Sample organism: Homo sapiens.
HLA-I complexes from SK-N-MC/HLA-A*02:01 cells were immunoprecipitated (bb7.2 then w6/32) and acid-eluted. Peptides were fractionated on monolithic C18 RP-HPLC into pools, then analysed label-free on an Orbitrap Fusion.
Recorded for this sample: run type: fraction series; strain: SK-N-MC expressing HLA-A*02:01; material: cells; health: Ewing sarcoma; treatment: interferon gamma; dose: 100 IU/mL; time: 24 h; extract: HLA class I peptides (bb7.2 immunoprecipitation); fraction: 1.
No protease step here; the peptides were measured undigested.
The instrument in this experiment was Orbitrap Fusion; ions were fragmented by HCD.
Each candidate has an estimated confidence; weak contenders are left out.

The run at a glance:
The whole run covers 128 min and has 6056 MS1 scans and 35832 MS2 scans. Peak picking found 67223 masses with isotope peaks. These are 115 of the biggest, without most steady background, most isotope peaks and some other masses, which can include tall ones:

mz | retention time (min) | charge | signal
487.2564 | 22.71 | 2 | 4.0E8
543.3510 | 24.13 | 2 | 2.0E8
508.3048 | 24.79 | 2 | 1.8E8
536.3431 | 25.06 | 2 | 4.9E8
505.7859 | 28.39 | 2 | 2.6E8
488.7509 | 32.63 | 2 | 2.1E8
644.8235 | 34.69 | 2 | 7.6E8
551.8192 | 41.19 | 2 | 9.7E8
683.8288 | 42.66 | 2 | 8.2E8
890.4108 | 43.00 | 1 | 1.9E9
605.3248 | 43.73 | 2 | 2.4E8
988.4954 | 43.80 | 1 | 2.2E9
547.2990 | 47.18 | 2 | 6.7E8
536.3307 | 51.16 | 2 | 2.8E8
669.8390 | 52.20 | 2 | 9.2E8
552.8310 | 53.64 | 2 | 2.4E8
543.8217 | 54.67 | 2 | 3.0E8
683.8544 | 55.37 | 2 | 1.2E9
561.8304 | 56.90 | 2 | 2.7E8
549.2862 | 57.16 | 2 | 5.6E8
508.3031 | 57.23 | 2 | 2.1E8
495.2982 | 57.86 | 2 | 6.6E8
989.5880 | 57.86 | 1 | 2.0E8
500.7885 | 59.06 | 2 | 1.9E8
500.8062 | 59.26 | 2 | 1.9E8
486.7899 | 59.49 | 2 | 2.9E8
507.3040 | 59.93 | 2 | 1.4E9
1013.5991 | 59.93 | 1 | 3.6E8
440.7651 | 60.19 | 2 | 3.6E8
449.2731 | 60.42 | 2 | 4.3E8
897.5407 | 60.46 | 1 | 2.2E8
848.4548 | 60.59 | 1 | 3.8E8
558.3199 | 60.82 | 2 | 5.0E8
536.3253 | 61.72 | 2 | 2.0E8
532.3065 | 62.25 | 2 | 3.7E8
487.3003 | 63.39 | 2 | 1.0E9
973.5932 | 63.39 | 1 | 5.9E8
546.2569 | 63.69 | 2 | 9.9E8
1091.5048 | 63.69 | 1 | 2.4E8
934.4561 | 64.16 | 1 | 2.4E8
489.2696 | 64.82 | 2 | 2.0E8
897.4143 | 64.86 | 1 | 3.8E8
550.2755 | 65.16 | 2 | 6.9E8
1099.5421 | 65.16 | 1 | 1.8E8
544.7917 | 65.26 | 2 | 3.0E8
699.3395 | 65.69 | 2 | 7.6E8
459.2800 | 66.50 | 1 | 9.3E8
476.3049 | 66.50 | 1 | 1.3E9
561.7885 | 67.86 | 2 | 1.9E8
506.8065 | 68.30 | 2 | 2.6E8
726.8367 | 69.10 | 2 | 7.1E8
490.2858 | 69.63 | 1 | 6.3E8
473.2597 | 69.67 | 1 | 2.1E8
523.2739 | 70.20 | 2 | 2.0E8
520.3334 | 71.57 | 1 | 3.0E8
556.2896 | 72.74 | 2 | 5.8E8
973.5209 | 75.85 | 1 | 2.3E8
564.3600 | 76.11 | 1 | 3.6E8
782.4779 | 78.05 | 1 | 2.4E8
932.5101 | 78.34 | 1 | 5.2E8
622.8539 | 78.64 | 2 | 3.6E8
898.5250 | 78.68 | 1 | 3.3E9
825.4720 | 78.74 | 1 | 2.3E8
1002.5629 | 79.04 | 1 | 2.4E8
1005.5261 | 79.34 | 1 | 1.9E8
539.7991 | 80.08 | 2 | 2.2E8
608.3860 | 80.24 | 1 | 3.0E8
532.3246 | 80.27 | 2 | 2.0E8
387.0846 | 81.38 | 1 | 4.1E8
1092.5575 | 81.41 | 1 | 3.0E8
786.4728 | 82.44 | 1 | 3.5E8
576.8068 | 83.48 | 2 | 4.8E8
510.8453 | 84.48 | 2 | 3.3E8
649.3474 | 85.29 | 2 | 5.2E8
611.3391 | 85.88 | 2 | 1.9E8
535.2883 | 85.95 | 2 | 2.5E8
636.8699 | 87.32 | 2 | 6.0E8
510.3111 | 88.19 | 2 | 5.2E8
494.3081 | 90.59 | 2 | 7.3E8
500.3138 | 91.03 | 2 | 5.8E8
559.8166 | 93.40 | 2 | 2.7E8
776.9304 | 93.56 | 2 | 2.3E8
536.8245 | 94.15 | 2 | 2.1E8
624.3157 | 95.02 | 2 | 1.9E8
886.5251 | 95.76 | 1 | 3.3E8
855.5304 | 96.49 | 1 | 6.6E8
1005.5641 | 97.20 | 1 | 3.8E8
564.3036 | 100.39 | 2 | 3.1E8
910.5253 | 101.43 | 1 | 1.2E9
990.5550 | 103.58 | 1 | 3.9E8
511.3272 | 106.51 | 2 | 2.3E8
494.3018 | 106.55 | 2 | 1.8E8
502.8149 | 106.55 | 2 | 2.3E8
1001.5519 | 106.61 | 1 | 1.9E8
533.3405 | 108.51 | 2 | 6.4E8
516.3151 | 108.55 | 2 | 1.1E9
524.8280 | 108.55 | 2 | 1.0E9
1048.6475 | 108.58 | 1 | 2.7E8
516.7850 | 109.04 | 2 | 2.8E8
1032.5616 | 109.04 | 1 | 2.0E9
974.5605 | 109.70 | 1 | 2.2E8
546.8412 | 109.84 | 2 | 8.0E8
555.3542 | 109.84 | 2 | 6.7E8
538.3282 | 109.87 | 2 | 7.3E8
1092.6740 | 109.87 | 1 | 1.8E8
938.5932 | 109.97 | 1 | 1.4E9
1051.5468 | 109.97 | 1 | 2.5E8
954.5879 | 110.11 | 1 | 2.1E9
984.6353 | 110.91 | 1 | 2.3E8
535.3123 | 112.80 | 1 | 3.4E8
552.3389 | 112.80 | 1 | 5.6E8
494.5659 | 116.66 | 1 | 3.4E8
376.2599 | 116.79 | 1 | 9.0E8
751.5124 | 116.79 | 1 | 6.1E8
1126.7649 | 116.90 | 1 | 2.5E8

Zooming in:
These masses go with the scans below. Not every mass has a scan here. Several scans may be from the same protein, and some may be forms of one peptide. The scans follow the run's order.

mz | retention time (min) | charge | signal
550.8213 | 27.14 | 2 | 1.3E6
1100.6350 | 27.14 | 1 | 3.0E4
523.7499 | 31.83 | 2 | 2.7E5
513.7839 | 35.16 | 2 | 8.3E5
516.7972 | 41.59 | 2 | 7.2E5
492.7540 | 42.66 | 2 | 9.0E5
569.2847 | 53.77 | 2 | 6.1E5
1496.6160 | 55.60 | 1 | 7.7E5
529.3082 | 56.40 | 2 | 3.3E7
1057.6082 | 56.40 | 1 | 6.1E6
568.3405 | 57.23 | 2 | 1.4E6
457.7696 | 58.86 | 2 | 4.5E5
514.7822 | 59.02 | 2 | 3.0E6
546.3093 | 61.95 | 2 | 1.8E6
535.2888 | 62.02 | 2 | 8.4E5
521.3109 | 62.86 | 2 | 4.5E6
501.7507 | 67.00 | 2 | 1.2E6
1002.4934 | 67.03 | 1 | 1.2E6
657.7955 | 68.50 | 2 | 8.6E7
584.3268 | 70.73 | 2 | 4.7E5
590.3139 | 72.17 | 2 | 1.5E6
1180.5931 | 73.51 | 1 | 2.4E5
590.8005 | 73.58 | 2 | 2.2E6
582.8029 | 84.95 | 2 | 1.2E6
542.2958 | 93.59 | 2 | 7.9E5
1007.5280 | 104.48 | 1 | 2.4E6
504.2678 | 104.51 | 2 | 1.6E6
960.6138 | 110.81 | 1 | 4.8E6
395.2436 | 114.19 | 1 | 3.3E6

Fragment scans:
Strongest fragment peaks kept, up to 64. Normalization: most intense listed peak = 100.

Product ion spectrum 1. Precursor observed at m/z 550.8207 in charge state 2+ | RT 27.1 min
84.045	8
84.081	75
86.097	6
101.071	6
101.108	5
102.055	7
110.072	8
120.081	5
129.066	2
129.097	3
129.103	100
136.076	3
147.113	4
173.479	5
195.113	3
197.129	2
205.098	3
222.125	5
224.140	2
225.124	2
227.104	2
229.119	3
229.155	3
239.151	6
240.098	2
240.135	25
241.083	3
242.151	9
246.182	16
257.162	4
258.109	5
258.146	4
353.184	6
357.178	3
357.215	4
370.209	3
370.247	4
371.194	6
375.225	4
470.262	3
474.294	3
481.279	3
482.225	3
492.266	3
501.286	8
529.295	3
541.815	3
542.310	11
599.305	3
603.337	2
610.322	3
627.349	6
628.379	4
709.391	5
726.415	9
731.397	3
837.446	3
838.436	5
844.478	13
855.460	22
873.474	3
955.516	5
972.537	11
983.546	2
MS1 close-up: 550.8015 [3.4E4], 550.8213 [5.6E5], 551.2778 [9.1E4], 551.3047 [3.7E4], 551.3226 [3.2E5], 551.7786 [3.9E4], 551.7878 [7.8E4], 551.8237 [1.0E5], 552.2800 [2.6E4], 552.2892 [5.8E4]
Best candidate: KQLQEVEKV
ID confidence: firm
Source protein: GON-4-like protein (GON4L, Q3T8J9)
Peak assignments: 84.08 [imm K-NH3], 240.14 [b2-NH3], 855.46 [b7], 246.18 [y2], 844.48 [y7], 972.54 [y8], 542.31 [precursor-NH3²⁺], 726.42 [b6], 84.05 [imm E-H2O], 102.06 [imm E], 86.10 [imm L/I], 353.18 [int LQE-H2O], 239.15 [b2-H2O], 627.35 [b5], 101.07 [imm Q], 371.19 [int LQE], 709.39 [b6-NH3], 955.52 [y8-NH3], 101.11 [a1], 838.44 [b7-NH3], 370.25 [b3], 257.16 [b2], 357.22 [y3-H2O], 375.23 [y3], 474.29 [y4], 470.26 [int LQEV], 481.28 [b4-NH3], 610.32 [b5-NH3], 357.18 [int QEV], 731.40 [y6], 229.16 [y2-NH3], 370.21 [int QLQ], 541.82 [precursor-H2O²⁺], 837.45 [b7-H2O], 603.34 [y5]

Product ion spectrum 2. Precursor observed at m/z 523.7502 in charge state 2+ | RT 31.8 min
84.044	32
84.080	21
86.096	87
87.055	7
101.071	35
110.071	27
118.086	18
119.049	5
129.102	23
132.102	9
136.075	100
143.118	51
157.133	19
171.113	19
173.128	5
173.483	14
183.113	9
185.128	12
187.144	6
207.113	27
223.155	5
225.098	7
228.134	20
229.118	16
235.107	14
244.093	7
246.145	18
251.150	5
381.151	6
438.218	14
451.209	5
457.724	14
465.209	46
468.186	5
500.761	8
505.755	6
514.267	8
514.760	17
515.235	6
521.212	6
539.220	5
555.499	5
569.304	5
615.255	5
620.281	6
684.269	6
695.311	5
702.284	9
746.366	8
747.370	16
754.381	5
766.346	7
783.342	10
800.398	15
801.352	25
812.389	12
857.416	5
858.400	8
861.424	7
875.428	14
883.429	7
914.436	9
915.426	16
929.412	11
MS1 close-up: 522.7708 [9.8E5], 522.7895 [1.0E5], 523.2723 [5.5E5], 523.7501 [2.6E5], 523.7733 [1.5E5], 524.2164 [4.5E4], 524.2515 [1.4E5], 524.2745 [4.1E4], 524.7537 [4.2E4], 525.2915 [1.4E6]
Best candidate: YADQHSVQV
ID confidence: firm
Source protein: AP-5 complex subunit mu-1 (AP5M1, Q9H0R1)
Peak assignments: 136.08 [imm Y], 465.21 [b8²⁺], 101.07 [imm Q], 84.04 [imm Q-NH3], 207.11 [a2], 110.07 [imm H], 801.35 [b7], 228.13 [y2-H2O], 118.09 [y1], 246.15 [y2], 229.12 [y2-NH3], 235.11 [b2], 812.39 [y7], 929.41 [b8], 783.34 [b7-H2O], 702.28 [b6], 883.43 [y8], 381.15 [int DQH], 515.24 [precursor-NH3²⁺], 684.27 [b6-H2O], 468.19 [int DQHS], 569.30 [y5], 615.26 [b5]

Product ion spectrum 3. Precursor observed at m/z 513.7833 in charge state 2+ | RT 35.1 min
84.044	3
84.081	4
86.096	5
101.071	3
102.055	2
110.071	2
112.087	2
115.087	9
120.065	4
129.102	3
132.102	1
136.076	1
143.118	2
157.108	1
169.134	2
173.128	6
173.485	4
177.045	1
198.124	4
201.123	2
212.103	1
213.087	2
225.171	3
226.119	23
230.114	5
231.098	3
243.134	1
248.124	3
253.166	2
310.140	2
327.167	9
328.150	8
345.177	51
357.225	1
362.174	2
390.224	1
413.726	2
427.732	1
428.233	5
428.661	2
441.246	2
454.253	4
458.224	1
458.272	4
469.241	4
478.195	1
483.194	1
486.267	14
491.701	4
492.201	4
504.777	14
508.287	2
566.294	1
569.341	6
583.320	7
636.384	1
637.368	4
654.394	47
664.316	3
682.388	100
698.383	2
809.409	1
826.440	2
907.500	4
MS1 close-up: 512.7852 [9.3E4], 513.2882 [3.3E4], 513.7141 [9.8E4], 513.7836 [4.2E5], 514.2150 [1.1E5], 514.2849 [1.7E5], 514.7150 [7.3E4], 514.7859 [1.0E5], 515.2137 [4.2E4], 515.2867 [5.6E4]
Best candidate: RLSEPVPQT
ID confidence: firm
Source protein: 1-phosphatidylinositol 4,5-bisphosphate phosphodiesterase gamma-1 (PLCG1, P19174)
Peak assignments: 682.39 [b6], 345.18 [y3], 654.39 [a6], 226.12 [int PQ], 504.78 [precursor-H2O²⁺], 486.27 [b4], 327.17 [y3-H2O], 328.15 [y3-NH3], 583.32 [b5], 173.13 [int LS-CO], 230.11 [y2-H2O], 86.10 [imm L/I], 907.50 [b8], 458.27 [a4], 198.12 [int PQ-CO], 120.07 [y1], 454.25 [b8²⁺], 469.24 [b4-NH3], 101.07 [imm Q], 231.10 [y2-NH3], 248.12 [y2], 84.04 [imm E-H2O], 201.12 [int LS], 112.09 [imm R-NH3], 102.06 [y1-H2O], 253.17 [b2-NH3], 357.23 [b3], 390.22 [b7²⁺], 566.29 [b5-NH3]

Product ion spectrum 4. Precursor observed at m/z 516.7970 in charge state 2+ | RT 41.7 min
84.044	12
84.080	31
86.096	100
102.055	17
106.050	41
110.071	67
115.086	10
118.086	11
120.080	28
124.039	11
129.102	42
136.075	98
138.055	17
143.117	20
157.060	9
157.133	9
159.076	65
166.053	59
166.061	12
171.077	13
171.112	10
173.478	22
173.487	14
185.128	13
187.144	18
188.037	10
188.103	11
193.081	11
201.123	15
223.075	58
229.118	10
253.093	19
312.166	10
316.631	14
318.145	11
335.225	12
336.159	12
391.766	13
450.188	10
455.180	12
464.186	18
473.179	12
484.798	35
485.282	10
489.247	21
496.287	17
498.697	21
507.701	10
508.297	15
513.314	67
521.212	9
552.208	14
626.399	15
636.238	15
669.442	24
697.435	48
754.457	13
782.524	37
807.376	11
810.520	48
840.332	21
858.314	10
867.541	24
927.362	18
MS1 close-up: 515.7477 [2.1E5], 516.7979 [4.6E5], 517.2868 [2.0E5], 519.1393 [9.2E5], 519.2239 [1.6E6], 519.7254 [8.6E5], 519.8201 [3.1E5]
Best candidate: RLKDIALGM(+15.99)
ID confidence: good
Source protein: Synaptosomal-associated protein 29 (SNAP29, O95721)
Peak assignments: 86.10 [imm L/I], 513.31 [b4], 159.08 [y2-CH4SO], 166.05 [y1], 223.08 [y2], 697.44 [b6], 810.52 [b7], 782.52 [a7], 484.80 [precursor-CH4SO²⁺], 84.08 [imm K-NH3], 867.54 [b8], 669.44 [a6], 496.29 [b4-NH3], 102.06 [y1-CH4SO], 626.40 [b5], 336.16 [y3]

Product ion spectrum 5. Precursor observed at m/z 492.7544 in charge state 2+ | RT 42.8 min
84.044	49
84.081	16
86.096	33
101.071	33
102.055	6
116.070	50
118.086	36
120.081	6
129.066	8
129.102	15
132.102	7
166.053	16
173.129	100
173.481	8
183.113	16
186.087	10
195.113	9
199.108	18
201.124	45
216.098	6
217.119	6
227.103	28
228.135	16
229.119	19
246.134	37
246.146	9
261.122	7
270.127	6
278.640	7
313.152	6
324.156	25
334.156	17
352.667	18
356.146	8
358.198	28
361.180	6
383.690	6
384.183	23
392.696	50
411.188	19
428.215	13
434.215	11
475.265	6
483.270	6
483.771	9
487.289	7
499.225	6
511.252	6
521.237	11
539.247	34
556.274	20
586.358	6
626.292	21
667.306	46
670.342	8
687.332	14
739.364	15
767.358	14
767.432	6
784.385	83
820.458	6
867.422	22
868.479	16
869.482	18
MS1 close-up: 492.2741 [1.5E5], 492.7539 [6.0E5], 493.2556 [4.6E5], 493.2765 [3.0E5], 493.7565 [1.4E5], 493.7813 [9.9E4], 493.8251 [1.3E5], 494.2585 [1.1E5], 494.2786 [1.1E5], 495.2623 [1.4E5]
Best candidate: SLPPESQQV
ID confidence: firm
Source protein: ADP-ribosylation factor-binding protein GGA1 (GGA1, Q9UJY5)
Peak assignments: 173.13 [a2], 784.39 [y7], 84.04 [imm E-H2O], 667.31 [int PPESQQ], 201.12 [b2], 118.09 [y1], 539.25 [int PPESQ], 101.07 [imm Q], 86.10 [imm L/I], 324.16 [int PPE], 867.42 [b8], 229.12 [y2-NH3], 411.19 [int PPES], 228.14 [y2-H2O], 183.11 [b2-H2O], 739.36 [b7], 687.33 [y6], 767.36 [y7-NH3], 246.15 [y2], 102.06 [imm E]

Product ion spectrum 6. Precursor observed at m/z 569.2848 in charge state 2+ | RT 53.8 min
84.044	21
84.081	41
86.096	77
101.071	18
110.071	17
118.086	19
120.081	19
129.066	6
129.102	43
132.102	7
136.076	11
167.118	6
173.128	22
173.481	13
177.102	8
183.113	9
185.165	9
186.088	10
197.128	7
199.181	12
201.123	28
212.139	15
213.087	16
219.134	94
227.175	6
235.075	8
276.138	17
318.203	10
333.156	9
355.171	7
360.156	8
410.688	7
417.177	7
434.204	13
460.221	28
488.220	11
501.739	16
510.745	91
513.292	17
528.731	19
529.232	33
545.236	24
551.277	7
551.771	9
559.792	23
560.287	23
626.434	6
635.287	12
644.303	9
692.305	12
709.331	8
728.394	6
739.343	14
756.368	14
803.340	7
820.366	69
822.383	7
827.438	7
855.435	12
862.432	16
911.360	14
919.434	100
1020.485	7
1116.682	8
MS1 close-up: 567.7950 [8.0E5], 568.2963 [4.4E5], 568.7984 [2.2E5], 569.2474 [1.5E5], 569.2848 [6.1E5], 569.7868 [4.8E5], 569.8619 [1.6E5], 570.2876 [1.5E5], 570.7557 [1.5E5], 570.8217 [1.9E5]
Best candidate: KM(+15.99)PDFGQVTV
ID confidence: firm
Source protein: Zinc finger protein 3 (ZNF3, P17036)
Peak assignments: 919.43 [b8], 219.13 [y2], 510.75 [b9²⁺], 820.37 [b7], 84.08 [imm K-NH3], 201.12 [y2-H2O], 460.22 [b8²⁺], 545.24 [int PDFGQ], 84.04 [imm Q-NH3], 118.09 [y1], 120.08 [imm F], 101.07 [imm Q], 276.14 [b2], 213.09 [int PD], 501.74 [b9-H2O²⁺], 862.43 [y8], 212.14 [b2-CH4SO], 756.37 [b7-CH4SO], 635.29 [b5], 855.44 [b8-CH4SO], 692.31 [b6], 488.22 [b4], 186.09 [int GQ], 318.20 [y3], 644.30 [int PDFGQV], 333.16 [int FGQ], 360.16 [int PDF], 1020.49 [b9], 803.34 [b7-NH3], 410.69 [b7²⁺], 417.18 [int PDFG]

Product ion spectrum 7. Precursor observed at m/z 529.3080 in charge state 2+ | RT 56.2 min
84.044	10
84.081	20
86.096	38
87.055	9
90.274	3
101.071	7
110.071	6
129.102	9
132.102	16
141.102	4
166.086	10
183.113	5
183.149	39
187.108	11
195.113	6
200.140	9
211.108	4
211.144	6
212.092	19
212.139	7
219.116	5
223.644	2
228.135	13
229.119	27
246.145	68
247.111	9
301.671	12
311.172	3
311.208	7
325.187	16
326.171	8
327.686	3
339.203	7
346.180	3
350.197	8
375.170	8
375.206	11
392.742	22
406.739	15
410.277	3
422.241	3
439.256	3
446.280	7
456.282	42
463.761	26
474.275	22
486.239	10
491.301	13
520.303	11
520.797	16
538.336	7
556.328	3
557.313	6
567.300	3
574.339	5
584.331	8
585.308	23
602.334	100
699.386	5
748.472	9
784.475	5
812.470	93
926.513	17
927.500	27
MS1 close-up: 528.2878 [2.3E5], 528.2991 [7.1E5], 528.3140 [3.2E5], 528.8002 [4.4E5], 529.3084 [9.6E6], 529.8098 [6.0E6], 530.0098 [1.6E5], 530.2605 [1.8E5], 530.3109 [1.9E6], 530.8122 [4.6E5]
Best candidate: KVM(+15.99)VQPINL
ID confidence: firm
Source protein: Small nuclear ribonucleoprotein E (SNRPE, P62304)
Peak assignments: 602.33 [b5], 812.47 [b7], 246.15 [y2], 456.28 [y4], 86.10 [imm L/I], 229.12 [y2-NH3], 463.76 [b8²⁺], 585.31 [b5-NH3], 474.28 [b4], 84.08 [imm K-NH3], 926.51 [b8], 325.19 [int VQP], 132.10 [y1], 520.80 [precursor-NH3²⁺], 406.74 [b7²⁺], 228.14 [y2-H2O], 301.67 [b5²⁺], 375.21 [b3], 520.30 [precursor-H2O²⁺], 84.04 [imm Q-NH3], 87.06 [imm N], 247.11 [int VM(+15.99)], 748.47 [b7-CH4SO], 350.20 [b6²⁺], 375.17 [int M(+15.99)VQ], 311.21 [b3-CH4SO], 538.34 [b5-CH4SO], 446.28 [a4], 101.07 [imm Q], 339.20 [int QPI], 211.14 [b2-NH3], 699.39 [b6], 574.34 [a5], 784.48 [a7], 219.12 [int VM(+15.99)-CO], 410.28 [b4-CH4SO], 439.26 [y4-NH3], 346.18 [int VM(+15.99)V]

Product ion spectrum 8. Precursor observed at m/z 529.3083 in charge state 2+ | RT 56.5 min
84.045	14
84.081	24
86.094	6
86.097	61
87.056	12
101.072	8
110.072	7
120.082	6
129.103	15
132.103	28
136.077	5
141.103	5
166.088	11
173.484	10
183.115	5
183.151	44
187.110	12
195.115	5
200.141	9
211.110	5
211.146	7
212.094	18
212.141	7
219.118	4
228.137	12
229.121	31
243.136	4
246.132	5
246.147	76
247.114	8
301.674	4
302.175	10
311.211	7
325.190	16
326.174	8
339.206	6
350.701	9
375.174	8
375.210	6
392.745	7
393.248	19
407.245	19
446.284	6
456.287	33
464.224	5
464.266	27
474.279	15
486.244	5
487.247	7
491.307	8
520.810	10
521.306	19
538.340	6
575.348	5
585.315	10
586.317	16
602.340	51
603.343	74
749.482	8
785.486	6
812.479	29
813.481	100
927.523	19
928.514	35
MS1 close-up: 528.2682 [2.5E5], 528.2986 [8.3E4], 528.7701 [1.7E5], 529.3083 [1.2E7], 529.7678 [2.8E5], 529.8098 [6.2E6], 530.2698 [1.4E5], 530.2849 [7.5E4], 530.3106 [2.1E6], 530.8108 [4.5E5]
Same precursor as scan 7 and at about the same time. Recurring here: that scan's b3, b4, b5, b5²⁺, b7, y1, y2 and y4.
Best candidate: KVM(+15.99)VQPINL
ID confidence: firm
Source protein: Small nuclear ribonucleoprotein E (SNRPE, P62304)
Peak assignments: 246.15 [y2], 86.10 [imm L/I], 602.34 [b5], 456.29 [y4], 229.12 [y2-NH3], 812.48 [b7], 132.10 [y1], 84.08 [imm K-NH3], 325.19 [int VQP], 474.28 [b4], 84.05 [imm Q-NH3], 228.14 [y2-H2O], 87.06 [imm N], 585.32 [b5-NH3], 375.17 [int M(+15.99)VQ], 101.07 [imm Q], 211.15 [b2-NH3], 311.21 [b3-CH4SO], 538.34 [b5-CH4SO], 375.21 [b3], 339.21 [int QPI], 446.28 [a4], 301.67 [b5²⁺]

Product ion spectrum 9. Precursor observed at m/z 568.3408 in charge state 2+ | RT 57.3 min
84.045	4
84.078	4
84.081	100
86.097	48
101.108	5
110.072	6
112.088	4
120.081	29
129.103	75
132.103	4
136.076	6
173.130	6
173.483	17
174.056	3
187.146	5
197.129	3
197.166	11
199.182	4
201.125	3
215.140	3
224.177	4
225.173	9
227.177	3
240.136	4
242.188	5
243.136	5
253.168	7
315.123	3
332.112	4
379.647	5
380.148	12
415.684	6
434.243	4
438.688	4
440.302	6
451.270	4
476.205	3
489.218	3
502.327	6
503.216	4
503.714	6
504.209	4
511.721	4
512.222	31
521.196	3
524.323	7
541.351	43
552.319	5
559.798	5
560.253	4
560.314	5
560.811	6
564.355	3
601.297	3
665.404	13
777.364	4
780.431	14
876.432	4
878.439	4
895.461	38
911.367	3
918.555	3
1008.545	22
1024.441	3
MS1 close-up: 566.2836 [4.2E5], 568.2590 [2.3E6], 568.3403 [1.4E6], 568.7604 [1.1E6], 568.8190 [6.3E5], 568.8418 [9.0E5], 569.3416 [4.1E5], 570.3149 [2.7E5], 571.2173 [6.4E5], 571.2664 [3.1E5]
Best candidate: unassigned

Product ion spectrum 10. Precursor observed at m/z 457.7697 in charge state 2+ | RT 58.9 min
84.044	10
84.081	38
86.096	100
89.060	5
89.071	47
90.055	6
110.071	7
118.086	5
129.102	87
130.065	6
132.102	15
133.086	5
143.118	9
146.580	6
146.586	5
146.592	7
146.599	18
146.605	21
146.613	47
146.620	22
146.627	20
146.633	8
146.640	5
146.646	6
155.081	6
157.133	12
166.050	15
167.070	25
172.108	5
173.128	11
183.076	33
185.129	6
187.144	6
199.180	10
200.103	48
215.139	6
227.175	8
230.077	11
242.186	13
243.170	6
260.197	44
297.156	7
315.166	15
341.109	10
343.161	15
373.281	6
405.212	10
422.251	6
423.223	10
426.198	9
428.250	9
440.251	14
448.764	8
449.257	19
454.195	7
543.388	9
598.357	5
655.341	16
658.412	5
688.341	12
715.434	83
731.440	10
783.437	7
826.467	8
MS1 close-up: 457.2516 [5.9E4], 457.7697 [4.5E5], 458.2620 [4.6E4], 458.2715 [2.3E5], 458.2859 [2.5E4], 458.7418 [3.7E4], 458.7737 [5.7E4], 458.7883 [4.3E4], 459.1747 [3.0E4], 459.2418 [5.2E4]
Best candidate: AQGDGLIKL
ID confidence: firm
Source protein: 26S proteasome non-ATPase regulatory subunit 13 (PSMD13, Q9UNM6)
Peak assignments: 86.10 [imm L/I], 715.43 [y7], 200.10 [b2], 260.20 [y2], 84.08 [imm K-NH3], 183.08 [b2-NH3], 449.26 [precursor-NH3²⁺], 655.34 [b7], 132.10 [y1], 343.16 [int GDGL], 242.19 [y2-H2O], 230.08 [int GDG], 84.04 [imm Q-NH3], 543.39 [y5], 826.47 [y8-NH3], 448.76 [precursor-H2O²⁺], 783.44 [b8], 373.28 [y3], 422.25 [y8²⁺], 243.17 [y2-NH3], 172.11 [a2], 658.41 [y6]

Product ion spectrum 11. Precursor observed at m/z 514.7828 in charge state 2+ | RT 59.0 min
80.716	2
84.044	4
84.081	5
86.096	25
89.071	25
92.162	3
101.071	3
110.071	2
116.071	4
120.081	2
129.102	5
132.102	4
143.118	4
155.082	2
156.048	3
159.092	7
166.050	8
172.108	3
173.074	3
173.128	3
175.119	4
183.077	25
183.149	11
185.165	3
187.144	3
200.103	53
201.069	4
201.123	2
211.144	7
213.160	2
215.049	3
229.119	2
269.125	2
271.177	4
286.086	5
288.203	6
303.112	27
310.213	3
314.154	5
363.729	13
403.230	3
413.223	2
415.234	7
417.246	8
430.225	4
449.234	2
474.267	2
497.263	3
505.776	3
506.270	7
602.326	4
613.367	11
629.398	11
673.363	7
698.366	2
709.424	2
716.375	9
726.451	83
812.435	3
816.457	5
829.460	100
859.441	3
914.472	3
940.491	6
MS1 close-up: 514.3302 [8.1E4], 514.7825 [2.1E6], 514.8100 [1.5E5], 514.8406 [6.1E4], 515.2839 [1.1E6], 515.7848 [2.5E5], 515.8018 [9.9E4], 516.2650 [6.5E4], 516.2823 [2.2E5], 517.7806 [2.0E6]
Best candidate: AQCPIVERL
ID confidence: firm
Source protein: Small ribosomal subunit protein uS7 (RPS5, P46782)
Peak assignments: 829.46 [y7], 726.45 [y6], 200.10 [b2], 303.11 [b3], 183.08 [b2-NH3], 86.10 [imm L/I], 363.73 [y6²⁺], 183.15 [int PI-CO], 629.40 [y5], 417.25 [y3], 211.14 [int PI], 506.27 [precursor-NH3²⁺], 415.23 [y7²⁺], 288.20 [y2], 940.49 [y8-NH3], 314.15 [int CPI], 286.09 [b3-NH3], 84.04 [imm E-H2O], 271.18 [y2-NH3], 132.10 [y1], 201.07 [int CP], 172.11 [a2], 185.17 [int IV-CO], 812.44 [y7-NH3], 173.07 [int CP-CO], 101.07 [imm Q], 310.21 [int PIV], 505.78 [precursor-H2O²⁺], 201.12 [int VE-CO], 229.12 [int VE], 449.23 [b8²⁺], 213.16 [int IV], 709.42 [y6-NH3], 413.22 [int CPIV]
Likely co-fragmented peptide: GLWAQGREL (2+, m/z 515.28): 474.27 [y4], 602.33 [y5], 673.36 [y6], 859.44 [y7]

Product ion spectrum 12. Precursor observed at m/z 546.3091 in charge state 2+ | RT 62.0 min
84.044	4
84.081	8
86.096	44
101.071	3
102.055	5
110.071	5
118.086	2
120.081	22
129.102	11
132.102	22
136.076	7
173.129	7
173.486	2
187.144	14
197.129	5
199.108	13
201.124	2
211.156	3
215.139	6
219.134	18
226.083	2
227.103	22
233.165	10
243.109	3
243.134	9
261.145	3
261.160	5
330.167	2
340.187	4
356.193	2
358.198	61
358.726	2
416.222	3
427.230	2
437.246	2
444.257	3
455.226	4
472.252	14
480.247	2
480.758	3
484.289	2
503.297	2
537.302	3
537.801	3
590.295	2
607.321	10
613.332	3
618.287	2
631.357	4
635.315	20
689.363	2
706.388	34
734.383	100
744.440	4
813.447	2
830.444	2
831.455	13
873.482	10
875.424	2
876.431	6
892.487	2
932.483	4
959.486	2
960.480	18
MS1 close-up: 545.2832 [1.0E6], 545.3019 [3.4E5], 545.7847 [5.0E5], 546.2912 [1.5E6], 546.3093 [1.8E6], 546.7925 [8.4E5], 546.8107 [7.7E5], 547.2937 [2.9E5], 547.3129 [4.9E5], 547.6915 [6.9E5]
Best candidate: LFNKQLESI
ID confidence: tentative
Alternative assignments: FLKNQLESL (speculative)
The fragments do not clearly separate these candidates.
Peak assignments, taking the likeliest candidate: 86.10 [imm L/I], 120.08 [imm F], 132.10 [y1], 219.13 [y2], 472.25 [b8-NH3²⁺], 831.46 [y7], 233.17 [a2], 873.48 [b7], 84.08 [imm K-NH3], 102.06 [imm E], 261.16 [b2], 84.04 [imm E-H2O], 631.36 [b5], 744.44 [b6], 480.76 [b8²⁺], 537.80 [precursor-NH3²⁺], 101.07 [imm Q], 537.30 [precursor-H2O²⁺], 201.12 [y2-H2O], 437.25 [b7²⁺], 330.17 [y3-H2O], 813.45 [y7-H2O], 484.29 [int NKQL], 503.30 [b4]

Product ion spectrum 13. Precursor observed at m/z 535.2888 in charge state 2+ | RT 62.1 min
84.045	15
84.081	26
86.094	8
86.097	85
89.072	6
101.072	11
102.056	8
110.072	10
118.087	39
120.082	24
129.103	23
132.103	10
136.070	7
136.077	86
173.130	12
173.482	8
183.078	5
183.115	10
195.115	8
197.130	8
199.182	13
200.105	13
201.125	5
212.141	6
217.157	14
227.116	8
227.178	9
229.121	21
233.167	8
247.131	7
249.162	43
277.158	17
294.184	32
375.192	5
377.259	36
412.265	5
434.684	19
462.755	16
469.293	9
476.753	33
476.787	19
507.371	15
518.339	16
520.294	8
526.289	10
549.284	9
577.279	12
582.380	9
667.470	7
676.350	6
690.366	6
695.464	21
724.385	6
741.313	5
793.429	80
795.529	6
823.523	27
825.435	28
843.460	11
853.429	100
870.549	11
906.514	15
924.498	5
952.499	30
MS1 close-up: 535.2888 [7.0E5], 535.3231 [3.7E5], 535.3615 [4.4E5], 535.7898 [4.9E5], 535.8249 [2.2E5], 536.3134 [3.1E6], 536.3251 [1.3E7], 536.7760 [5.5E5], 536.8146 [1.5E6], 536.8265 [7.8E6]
Best candidate: YLSRFGEVV
ID confidence: firm
Source protein: Heterogeneous nuclear ribonucleoprotein D-like (HNRNPDL, O14979)
Peak assignments: 853.43 [b7], 136.08 [imm Y], 86.10 [imm L/I], 793.43 [y7], 249.16 [a2], 118.09 [y1], 476.75 [b8²⁺], 952.50 [b8], 825.44 [a7], 120.08 [imm F], 229.12 [int EV], 277.16 [b2], 84.05 [imm E-H2O], 906.51 [y8], 217.16 [y2], 173.13 [int LS-CO], 183.12 [int LS-H2O], 526.29 [precursor-H2O²⁺], 102.06 [imm E], 520.29 [b4], 724.39 [b6], 201.13 [int LS], 924.50 [a8]

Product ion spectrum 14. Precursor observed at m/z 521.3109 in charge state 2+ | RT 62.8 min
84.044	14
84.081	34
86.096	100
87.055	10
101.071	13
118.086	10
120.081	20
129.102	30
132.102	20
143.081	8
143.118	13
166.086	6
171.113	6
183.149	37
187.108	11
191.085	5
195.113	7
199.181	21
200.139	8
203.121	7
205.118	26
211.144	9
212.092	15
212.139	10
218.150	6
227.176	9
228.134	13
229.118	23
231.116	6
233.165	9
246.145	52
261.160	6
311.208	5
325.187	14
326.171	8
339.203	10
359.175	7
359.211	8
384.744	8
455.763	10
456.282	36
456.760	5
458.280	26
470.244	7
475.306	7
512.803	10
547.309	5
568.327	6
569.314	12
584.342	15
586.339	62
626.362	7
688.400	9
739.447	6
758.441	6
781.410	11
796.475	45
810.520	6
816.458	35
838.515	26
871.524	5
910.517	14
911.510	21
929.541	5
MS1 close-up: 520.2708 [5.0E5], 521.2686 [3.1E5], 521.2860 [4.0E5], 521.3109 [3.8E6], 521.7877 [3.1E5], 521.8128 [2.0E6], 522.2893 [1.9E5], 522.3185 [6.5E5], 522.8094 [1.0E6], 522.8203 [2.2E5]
Relative to scan 7, this peptide measures about 15.99 Da lighter. Shared peaks include scan 7's y1, y2 and y4. Moved by the same mass: that scan's b3 to 359.21, b4 to 458.28, b5 to 586.34, b7 to 796.48, b8 to 910.52.
Best candidate: KVMVQPINL
ID confidence: firm
Source protein: Small nuclear ribonucleoprotein E (SNRPE, P62304)
Peak assignments: 86.10 [imm L/I], 586.34 [b5], 246.15 [y2], 796.48 [b7], 456.28 [y4], 84.08 [imm K-NH3], 458.28 [b4], 229.12 [y2-NH3], 132.10 [y1], 584.34 [y5], 910.52 [b8], 325.19 [int VQP], 84.04 [imm Q-NH3], 228.13 [y2-H2O], 101.07 [imm Q], 569.31 [b5-NH3], 455.76 [b8²⁺], 87.06 [imm N], 339.20 [int QPI], 211.14 [b2-NH3], 359.21 [b3], 359.18 [int MVQ], 203.12 [int VM-CO], 568.33 [b5-H2O], 231.12 [int VM]
Likely co-fragmented peptide: LLQDRLVSV (2+, m/z 521.82): 118.09 [y1], 205.12 [y2], 227.18 [b2], 626.36 [b5], 688.40 [y6], 739.45 [b6], 816.46 [y7], 838.52 [b7], 929.54 [y8]

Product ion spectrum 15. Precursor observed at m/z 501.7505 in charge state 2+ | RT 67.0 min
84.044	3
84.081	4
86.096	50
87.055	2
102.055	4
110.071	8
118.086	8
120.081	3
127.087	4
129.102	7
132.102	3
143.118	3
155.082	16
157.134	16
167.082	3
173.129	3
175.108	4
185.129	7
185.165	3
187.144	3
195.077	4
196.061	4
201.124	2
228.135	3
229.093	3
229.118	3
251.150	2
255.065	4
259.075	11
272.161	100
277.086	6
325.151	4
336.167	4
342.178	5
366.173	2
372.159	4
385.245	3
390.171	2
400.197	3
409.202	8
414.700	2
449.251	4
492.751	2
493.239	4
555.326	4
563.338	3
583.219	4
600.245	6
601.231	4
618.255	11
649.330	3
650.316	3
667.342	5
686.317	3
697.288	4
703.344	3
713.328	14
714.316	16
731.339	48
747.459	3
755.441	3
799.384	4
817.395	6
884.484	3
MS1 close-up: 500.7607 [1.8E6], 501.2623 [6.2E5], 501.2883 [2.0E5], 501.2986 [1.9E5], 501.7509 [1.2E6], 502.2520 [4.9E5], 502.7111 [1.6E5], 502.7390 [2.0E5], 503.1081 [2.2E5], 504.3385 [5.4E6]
Best candidate: EM(+15.99)LNNLPGV
ID confidence: firm
Source protein: 26S proteasome non-ATPase regulatory subunit 13 (PSMD13, Q9UNM6)
Peak assignments: 272.16 [y3], 86.10 [imm L/I], 731.34 [b6], 155.08 [int PG], 714.32 [b6-NH3], 713.33 [b6-H2O], 259.08 [b2-H2O], 618.26 [b5], 118.09 [y1], 277.09 [b2], 600.25 [b5-H2O], 342.18 [int LNN], 667.34 [b6-CH4SO], 601.23 [b5-NH3], 127.09 [int PG-CO], 493.24 [precursor-NH3²⁺], 175.11 [y2], 372.16 [b3-H2O], 102.06 [a1], 228.14 [int LN], 703.34 [a6], 229.09 [int NN], 385.25 [y4], 84.04 [imm E-H2O], 390.17 [b3], 87.06 [imm N]

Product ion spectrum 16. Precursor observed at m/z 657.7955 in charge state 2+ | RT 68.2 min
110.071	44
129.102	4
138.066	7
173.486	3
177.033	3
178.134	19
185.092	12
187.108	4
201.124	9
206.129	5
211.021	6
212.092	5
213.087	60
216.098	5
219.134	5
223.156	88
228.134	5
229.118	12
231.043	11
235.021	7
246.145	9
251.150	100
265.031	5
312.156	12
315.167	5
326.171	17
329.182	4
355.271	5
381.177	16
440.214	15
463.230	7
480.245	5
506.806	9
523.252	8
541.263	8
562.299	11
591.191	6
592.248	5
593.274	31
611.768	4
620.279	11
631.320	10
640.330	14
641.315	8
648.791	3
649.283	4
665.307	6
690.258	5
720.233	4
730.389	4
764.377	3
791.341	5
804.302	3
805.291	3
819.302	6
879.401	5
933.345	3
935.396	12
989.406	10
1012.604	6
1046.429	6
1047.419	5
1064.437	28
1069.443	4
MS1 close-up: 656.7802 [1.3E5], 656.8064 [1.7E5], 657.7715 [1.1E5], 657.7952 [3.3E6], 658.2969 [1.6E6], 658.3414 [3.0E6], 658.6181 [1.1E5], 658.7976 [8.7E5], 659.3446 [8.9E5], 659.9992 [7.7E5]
Best candidate: no reliable match

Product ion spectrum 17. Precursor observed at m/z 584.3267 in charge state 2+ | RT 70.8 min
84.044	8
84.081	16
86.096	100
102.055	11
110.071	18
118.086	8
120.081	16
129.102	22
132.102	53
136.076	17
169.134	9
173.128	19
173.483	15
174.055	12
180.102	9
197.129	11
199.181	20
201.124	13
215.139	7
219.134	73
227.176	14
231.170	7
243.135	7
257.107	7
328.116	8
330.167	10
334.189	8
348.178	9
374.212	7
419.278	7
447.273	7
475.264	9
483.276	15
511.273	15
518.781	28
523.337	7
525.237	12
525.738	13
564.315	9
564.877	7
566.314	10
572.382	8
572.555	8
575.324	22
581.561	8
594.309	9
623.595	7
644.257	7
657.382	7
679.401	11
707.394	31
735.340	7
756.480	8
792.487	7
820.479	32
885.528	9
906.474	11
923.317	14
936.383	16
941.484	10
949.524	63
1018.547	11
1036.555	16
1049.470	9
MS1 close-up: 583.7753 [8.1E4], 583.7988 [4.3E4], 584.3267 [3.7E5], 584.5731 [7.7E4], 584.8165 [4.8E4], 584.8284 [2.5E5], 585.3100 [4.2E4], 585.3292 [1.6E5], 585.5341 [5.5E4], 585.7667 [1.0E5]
Best candidate: LLM(+15.99)HPVLESL
ID confidence: firm
Source protein: 26S proteasome non-ATPase regulatory subunit 13 (PSMD13, Q9UNM6)
Peak assignments: 86.10 [imm L/I], 219.13 [y2], 949.52 [b8], 132.10 [y1], 820.48 [b7], 707.39 [b6], 518.78 [b9²⁺], 575.32 [precursor-H2O²⁺], 199.18 [a2], 110.07 [imm H], 1036.56 [b9], 483.28 [a4], 511.27 [b4], 227.18 [b2], 201.12 [y2-H2O], 1018.55 [b9-H2O], 102.06 [imm E], 679.40 [a6], 197.13 [int PV], 941.48 [y8], 330.17 [y3-H2O], 348.18 [y3], 475.26 [b8²⁺], 885.53 [b8-CH4SO], 169.13 [int PV-CO], 756.48 [b7-CH4SO], 84.04 [imm E-H2O], 334.19 [int HPV], 215.14 [int LE-CO], 374.21 [b3], 792.49 [a7], 447.27 [b4-CH4SO], 243.14 [int LE], 657.38 [y6]

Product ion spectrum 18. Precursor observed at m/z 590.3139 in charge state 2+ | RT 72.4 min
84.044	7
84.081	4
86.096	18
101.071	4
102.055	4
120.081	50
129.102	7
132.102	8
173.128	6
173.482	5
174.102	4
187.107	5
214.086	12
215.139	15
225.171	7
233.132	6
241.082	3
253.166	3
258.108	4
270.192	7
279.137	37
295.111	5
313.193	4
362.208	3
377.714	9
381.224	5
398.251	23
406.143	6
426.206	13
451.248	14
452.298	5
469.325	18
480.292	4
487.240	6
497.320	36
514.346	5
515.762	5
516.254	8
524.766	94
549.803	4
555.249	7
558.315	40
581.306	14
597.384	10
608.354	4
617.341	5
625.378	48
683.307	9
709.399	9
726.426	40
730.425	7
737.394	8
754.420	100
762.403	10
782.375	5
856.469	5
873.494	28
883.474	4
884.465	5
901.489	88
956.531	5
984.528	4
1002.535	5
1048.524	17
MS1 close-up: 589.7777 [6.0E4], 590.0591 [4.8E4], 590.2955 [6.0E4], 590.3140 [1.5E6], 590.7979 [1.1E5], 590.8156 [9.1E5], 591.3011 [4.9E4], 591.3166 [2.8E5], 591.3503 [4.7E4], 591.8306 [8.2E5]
Best candidate: RLQVQEFM(+15.99)L
ID confidence: firm
Source protein: 1-phosphatidylinositol 4,5-bisphosphate phosphodiesterase gamma-1 (PLCG1, P19174)
Peak assignments: 754.42 [b6], 524.77 [b8²⁺], 901.49 [b7], 120.08 [imm F], 625.38 [b5], 726.43 [a6], 558.32 [precursor-CH4SO²⁺], 279.14 [y2], 497.32 [b4], 873.49 [a7], 398.25 [b3], 469.33 [a4], 86.10 [imm L/I], 1048.52 [b8], 215.14 [y2-CH4SO], 451.25 [b7²⁺], 581.31 [precursor-H2O²⁺], 426.21 [y3], 597.38 [a5], 377.71 [b6²⁺], 683.31 [y5], 516.25 [b8-NH3²⁺], 132.10 [y1], 737.39 [b6-NH3], 555.25 [y4], 270.19 [b2], 84.04 [imm E-H2O], 381.22 [b3-NH3], 515.76 [b8-H2O²⁺], 782.38 [y6], 295.11 [int FM(+15.99)], 884.47 [b7-NH3], 608.35 [b5-NH3], 258.11 [int QE], 984.53 [b8-CH4SO], 101.07 [imm Q], 102.06 [imm E], 883.47 [b7-H2O], 480.29 [b4-NH3], 313.19 [b5²⁺], 362.21 [y3-CH4SO], 253.17 [b2-NH3]

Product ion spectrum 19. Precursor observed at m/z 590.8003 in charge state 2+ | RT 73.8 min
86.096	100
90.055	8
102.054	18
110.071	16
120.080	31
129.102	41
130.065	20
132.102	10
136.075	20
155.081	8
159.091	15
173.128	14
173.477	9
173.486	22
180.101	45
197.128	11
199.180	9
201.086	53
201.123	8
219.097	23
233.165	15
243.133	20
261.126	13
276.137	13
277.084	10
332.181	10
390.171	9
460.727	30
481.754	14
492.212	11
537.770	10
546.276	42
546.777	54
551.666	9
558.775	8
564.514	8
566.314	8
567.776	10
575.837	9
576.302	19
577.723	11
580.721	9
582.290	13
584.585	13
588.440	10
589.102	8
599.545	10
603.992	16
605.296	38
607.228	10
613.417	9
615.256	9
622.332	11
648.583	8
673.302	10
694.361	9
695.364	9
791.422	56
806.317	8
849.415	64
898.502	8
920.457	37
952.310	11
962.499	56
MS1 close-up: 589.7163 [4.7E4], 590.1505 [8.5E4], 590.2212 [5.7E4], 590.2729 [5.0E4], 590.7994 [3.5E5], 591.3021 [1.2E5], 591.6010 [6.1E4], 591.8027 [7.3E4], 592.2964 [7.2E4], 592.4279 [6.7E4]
Best candidate: KTM(+15.99)DLPFLEA
ID confidence: firm
Source protein: 1-phosphatidylinositol 4,5-bisphosphate phosphodiesterase gamma-1 (PLCG1, P19174)
Peak assignments: 86.10 [imm L/I], 849.42 [b7], 962.50 [b8], 546.78 [b9²⁺ isotope], 201.09 [y2-H2O], 546.28 [b9²⁺], 605.30 [b5], 120.08 [imm F], 219.10 [y2], 576.30 [y5], 102.05 [imm E], 481.75 [b8²⁺], 582.29 [precursor-NH3²⁺], 492.21 [b4], 332.18 [y3], 90.06 [y1], 898.50 [b8-CH4SO]

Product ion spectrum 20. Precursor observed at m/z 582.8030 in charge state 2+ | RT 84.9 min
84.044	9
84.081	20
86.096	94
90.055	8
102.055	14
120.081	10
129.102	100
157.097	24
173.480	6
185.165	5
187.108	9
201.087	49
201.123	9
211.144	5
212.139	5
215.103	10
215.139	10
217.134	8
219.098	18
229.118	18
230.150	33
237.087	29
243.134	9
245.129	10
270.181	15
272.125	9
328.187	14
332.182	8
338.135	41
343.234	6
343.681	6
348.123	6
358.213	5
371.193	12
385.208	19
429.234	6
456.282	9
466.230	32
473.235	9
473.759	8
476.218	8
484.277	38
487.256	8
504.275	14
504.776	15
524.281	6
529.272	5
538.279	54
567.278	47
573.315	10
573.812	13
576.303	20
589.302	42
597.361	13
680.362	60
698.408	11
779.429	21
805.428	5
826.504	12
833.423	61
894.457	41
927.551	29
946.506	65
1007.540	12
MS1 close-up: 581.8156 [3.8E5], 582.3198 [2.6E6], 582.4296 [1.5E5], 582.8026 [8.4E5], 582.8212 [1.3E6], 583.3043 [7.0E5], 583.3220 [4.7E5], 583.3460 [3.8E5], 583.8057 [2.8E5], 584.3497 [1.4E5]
Compared with scan 19, this peptide measures about 15.99 Da lighter. Recurring here: that scan's y1, y2, y3 and y5. Shifted by that mass, divided by the ion's charge: that scan's b4 to 476.22, b5 to 589.30, b7 to 833.42, b8 to 946.51, b8²⁺ to 473.76.
Best candidate: KTMDLPFLEA
ID confidence: firm
Source protein: 1-phosphatidylinositol 4,5-bisphosphate phosphodiesterase gamma-1 (PLCG1, P19174)
Peak assignments: 86.10 [imm L/I], 946.51 [b8], 833.42 [b7], 538.28 [b9²⁺], 201.09 [y2-H2O], 589.30 [b5], 230.15 [b2], 84.08 [imm K-NH3], 576.30 [y5], 219.10 [y2], 102.06 [imm E], 120.08 [imm F], 84.04 [imm E-H2O], 90.06 [y1], 487.26 [int PFLE], 332.18 [y3], 473.76 [b8²⁺], 476.22 [b4], 343.68 [b6²⁺], 348.12 [int TMD], 805.43 [a7], 212.14 [b2-H2O], 529.27 [b9-H2O²⁺], 358.21 [int LPF]

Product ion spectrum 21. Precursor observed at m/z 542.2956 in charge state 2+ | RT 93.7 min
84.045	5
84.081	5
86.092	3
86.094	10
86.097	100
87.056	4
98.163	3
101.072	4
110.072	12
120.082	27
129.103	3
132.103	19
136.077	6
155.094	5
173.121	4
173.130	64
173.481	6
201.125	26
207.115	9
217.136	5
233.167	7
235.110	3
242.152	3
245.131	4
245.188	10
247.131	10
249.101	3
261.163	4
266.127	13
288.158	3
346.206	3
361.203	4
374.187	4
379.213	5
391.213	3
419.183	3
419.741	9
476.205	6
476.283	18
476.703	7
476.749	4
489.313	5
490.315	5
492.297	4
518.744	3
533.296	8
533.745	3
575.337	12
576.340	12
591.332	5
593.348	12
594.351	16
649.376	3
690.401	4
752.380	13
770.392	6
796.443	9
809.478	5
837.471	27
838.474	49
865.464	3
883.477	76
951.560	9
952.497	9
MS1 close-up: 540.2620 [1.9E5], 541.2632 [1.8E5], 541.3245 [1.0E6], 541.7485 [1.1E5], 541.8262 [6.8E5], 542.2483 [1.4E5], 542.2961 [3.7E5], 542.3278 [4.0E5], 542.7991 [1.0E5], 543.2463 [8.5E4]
Best candidate: SLSFRVFDL
ID confidence: firm
Source protein: Procollagen C-endopeptidase enhancer 1 (PCOLCE, Q15113)
Peak assignments: 86.10 [imm L/I], 883.48 [y7], 173.13 [a2], 120.08 [imm F], 837.47 [b7], 201.13 [b2], 132.10 [y1], 247.13 [y2], 952.50 [b8], 796.44 [y6], 207.12 [int SF-CO], 533.30 [precursor-H2O²⁺], 591.33 [b5], 809.48 [a7], 690.40 [b6], 476.75 [b8²⁺], 235.11 [int SF], 649.38 [y5], 865.46 [y7-H2O], 391.21 [int SFR], 288.16 [b3]
Likely co-fragmented peptide: HQILTPFLL (2+, m/z 541.32): 245.19 [y2], 266.13 [b2], 379.21 [b3], 489.31 [y4], 492.30 [b4], 593.35 [b5]

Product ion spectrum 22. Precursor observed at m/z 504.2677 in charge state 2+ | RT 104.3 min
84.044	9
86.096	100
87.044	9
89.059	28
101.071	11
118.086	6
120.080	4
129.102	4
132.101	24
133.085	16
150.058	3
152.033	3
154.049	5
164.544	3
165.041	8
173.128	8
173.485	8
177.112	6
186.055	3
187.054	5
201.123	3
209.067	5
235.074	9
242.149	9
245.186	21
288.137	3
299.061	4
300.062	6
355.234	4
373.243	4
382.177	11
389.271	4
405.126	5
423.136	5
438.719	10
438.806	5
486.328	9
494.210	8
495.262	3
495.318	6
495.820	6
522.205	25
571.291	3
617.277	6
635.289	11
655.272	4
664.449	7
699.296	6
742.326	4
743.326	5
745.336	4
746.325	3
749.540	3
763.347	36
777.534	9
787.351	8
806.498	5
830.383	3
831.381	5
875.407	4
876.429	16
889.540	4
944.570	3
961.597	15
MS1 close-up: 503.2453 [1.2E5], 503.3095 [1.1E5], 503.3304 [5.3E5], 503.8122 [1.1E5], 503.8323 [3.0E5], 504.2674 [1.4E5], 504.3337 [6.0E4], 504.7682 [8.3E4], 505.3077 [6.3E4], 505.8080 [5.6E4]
Best candidate: SM(+15.99)MGVLQLL
ID confidence: good
Alternative assignments: SMM(+15.99)GVLQLL (speculative)
The peaks do not settle the modification site.
Source protein: Ceramide synthase 2 (CERS2, Q96G23)
Peak assignments, taking the likeliest candidate: 86.10 [imm L/I], 763.35 [b7], 522.21 [b5], 132.10 [y1], 245.19 [y2], 876.43 [b8], 101.07 [imm Q], 635.29 [b6], 235.07 [b2], 486.33 [y4], 84.04 [imm Q-NH3], 242.15 [int LQ], 494.21 [a5], 617.28 [b6-H2O], 405.13 [b4-H2O], 423.14 [b4], 373.24 [y3], 745.34 [b7-H2O], 355.23 [y3-H2O], 746.33 [b7-NH3], 495.26 [precursor-H2O²⁺], 571.29 [b6-CH4SO], 288.14 [int MGV]

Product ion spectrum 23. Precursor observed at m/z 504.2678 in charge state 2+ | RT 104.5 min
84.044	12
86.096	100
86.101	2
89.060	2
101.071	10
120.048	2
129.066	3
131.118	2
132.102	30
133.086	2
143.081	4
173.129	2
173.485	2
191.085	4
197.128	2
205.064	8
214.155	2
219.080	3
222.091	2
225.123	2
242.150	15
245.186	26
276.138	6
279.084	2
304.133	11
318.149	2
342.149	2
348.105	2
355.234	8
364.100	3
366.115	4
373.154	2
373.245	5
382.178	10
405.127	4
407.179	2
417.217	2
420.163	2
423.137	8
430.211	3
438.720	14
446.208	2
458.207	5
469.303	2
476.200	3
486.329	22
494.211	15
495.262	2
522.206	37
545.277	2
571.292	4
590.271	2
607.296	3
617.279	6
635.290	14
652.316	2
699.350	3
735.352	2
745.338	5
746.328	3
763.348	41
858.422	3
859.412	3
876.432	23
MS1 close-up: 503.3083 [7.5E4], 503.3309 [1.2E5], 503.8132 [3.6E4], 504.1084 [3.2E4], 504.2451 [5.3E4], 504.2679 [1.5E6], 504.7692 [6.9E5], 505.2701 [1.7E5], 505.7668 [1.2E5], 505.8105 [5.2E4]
Same precursor as scan 22 and at about the same time. A modification may sit on another residue here, which would move the fragments between the two sites. The peaks in common include scan 22's b5, b6, b7, b8, y1, y2, y3 and y4.
Best candidate: SMM(+15.99)GVLQLL
ID confidence: good
Source protein: Ceramide synthase 2 (CERS2, Q96G23)
Peak assignments: 86.10 [imm L/I], 763.35 [b7], 522.21 [b5], 132.10 [y1], 245.19 [y2], 876.43 [b8], 486.33 [y4], 494.21 [a5], 242.15 [int LQ], 635.29 [b6], 84.04 [imm Q-NH3], 304.13 [int M(+15.99)GV], 101.07 [imm Q], 205.06 [int M(+15.99)G], 423.14 [b4], 355.23 [y3-H2O], 617.28 [b6-H2O], 745.34 [b7-H2O], 373.25 [y3], 458.21 [b5-CH4SO], 366.12 [b3], 571.29 [b6-CH4SO], 405.13 [b4-H2O], 191.09 [a2], 699.35 [b7-CH4SO], 746.33 [b7-NH3], 858.42 [b8-H2O], 219.08 [b2], 607.30 [a6], 859.41 [b8-NH3], 495.26 [precursor-H2O²⁺], 279.08 [int MM(+15.99)], 417.22 [int M(+15.99)GVL], 214.16 [int LQ-CO], 348.11 [b3-H2O], 469.30 [y4-NH3], 735.35 [a7]

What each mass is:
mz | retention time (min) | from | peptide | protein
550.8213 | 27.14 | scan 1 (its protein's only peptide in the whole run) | KQLQEVEKV | GON4L (rests on one peptide)
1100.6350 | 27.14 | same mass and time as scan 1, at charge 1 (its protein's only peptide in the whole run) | KQLQEVEKV | GON4L (rests on one peptide)
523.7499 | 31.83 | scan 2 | YADQHSVQV | AP5M1
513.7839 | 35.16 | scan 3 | RLSEPVPQT | PLCG1
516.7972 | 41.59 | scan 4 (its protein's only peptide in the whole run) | RLKDIALGM(+15.99) | SNAP29 (rests on one peptide)
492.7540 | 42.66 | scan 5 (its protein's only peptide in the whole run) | SLPPESQQV | GGA1 (rests on one peptide)
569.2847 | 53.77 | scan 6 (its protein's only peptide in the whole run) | KM(+15.99)PDFGQVTV | ZNF3 (rests on one peptide)
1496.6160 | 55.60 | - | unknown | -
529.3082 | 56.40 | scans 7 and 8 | KVM(+15.99)VQPINL | SNRPE
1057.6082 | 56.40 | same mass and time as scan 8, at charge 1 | KVM(+15.99)VQPINL | SNRPE
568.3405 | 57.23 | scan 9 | unknown | -
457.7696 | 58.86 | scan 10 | AQGDGLIKL | PSMD13
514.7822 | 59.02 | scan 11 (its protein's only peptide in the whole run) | AQCPIVERL | RPS5 (rests on one peptide)
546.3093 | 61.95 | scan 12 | LFNKQLESI (uncertain) | -
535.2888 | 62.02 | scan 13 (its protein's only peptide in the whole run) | YLSRFGEVV | HNRNPDL (rests on one peptide)
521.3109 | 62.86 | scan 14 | KVMVQPINL | SNRPE
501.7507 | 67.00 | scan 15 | EM(+15.99)LNNLPGV | PSMD13
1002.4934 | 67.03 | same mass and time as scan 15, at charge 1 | EM(+15.99)LNNLPGV | PSMD13
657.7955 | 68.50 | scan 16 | unknown | -
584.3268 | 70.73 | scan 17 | LLM(+15.99)HPVLESL | PSMD13
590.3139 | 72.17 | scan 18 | RLQVQEFM(+15.99)L | PLCG1
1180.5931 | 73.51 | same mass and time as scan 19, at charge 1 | KTM(+15.99)DLPFLEA | PLCG1
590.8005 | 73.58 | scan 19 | KTM(+15.99)DLPFLEA | PLCG1
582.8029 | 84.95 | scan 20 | KTMDLPFLEA | PLCG1
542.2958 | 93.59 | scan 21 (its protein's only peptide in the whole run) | SLSFRVFDL | PCOLCE (rests on one peptide)
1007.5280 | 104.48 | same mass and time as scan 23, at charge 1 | SMM(+15.99)GVLQLL | CERS2
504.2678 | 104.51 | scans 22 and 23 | SMM(+15.99)GVLQLL | CERS2
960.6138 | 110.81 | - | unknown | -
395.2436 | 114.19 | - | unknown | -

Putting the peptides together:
- Scans 3, 18, 19 and 20: 3 peptides of 1-phosphatidylinositol 4,5-bisphosphate phosphodiesterase gamma-1 (PLCG1, P19174). These scans cover residues 226-235, 270-278 and 652-660 of its 1290 residues.
- Scans 10, 15 and 17: 3 peptides of 26S proteasome non-ATPase regulatory subunit 13 (PSMD13, Q9UNM6). These scans cover residues 51-59, 140-148 and 216-225 of its 376 residues.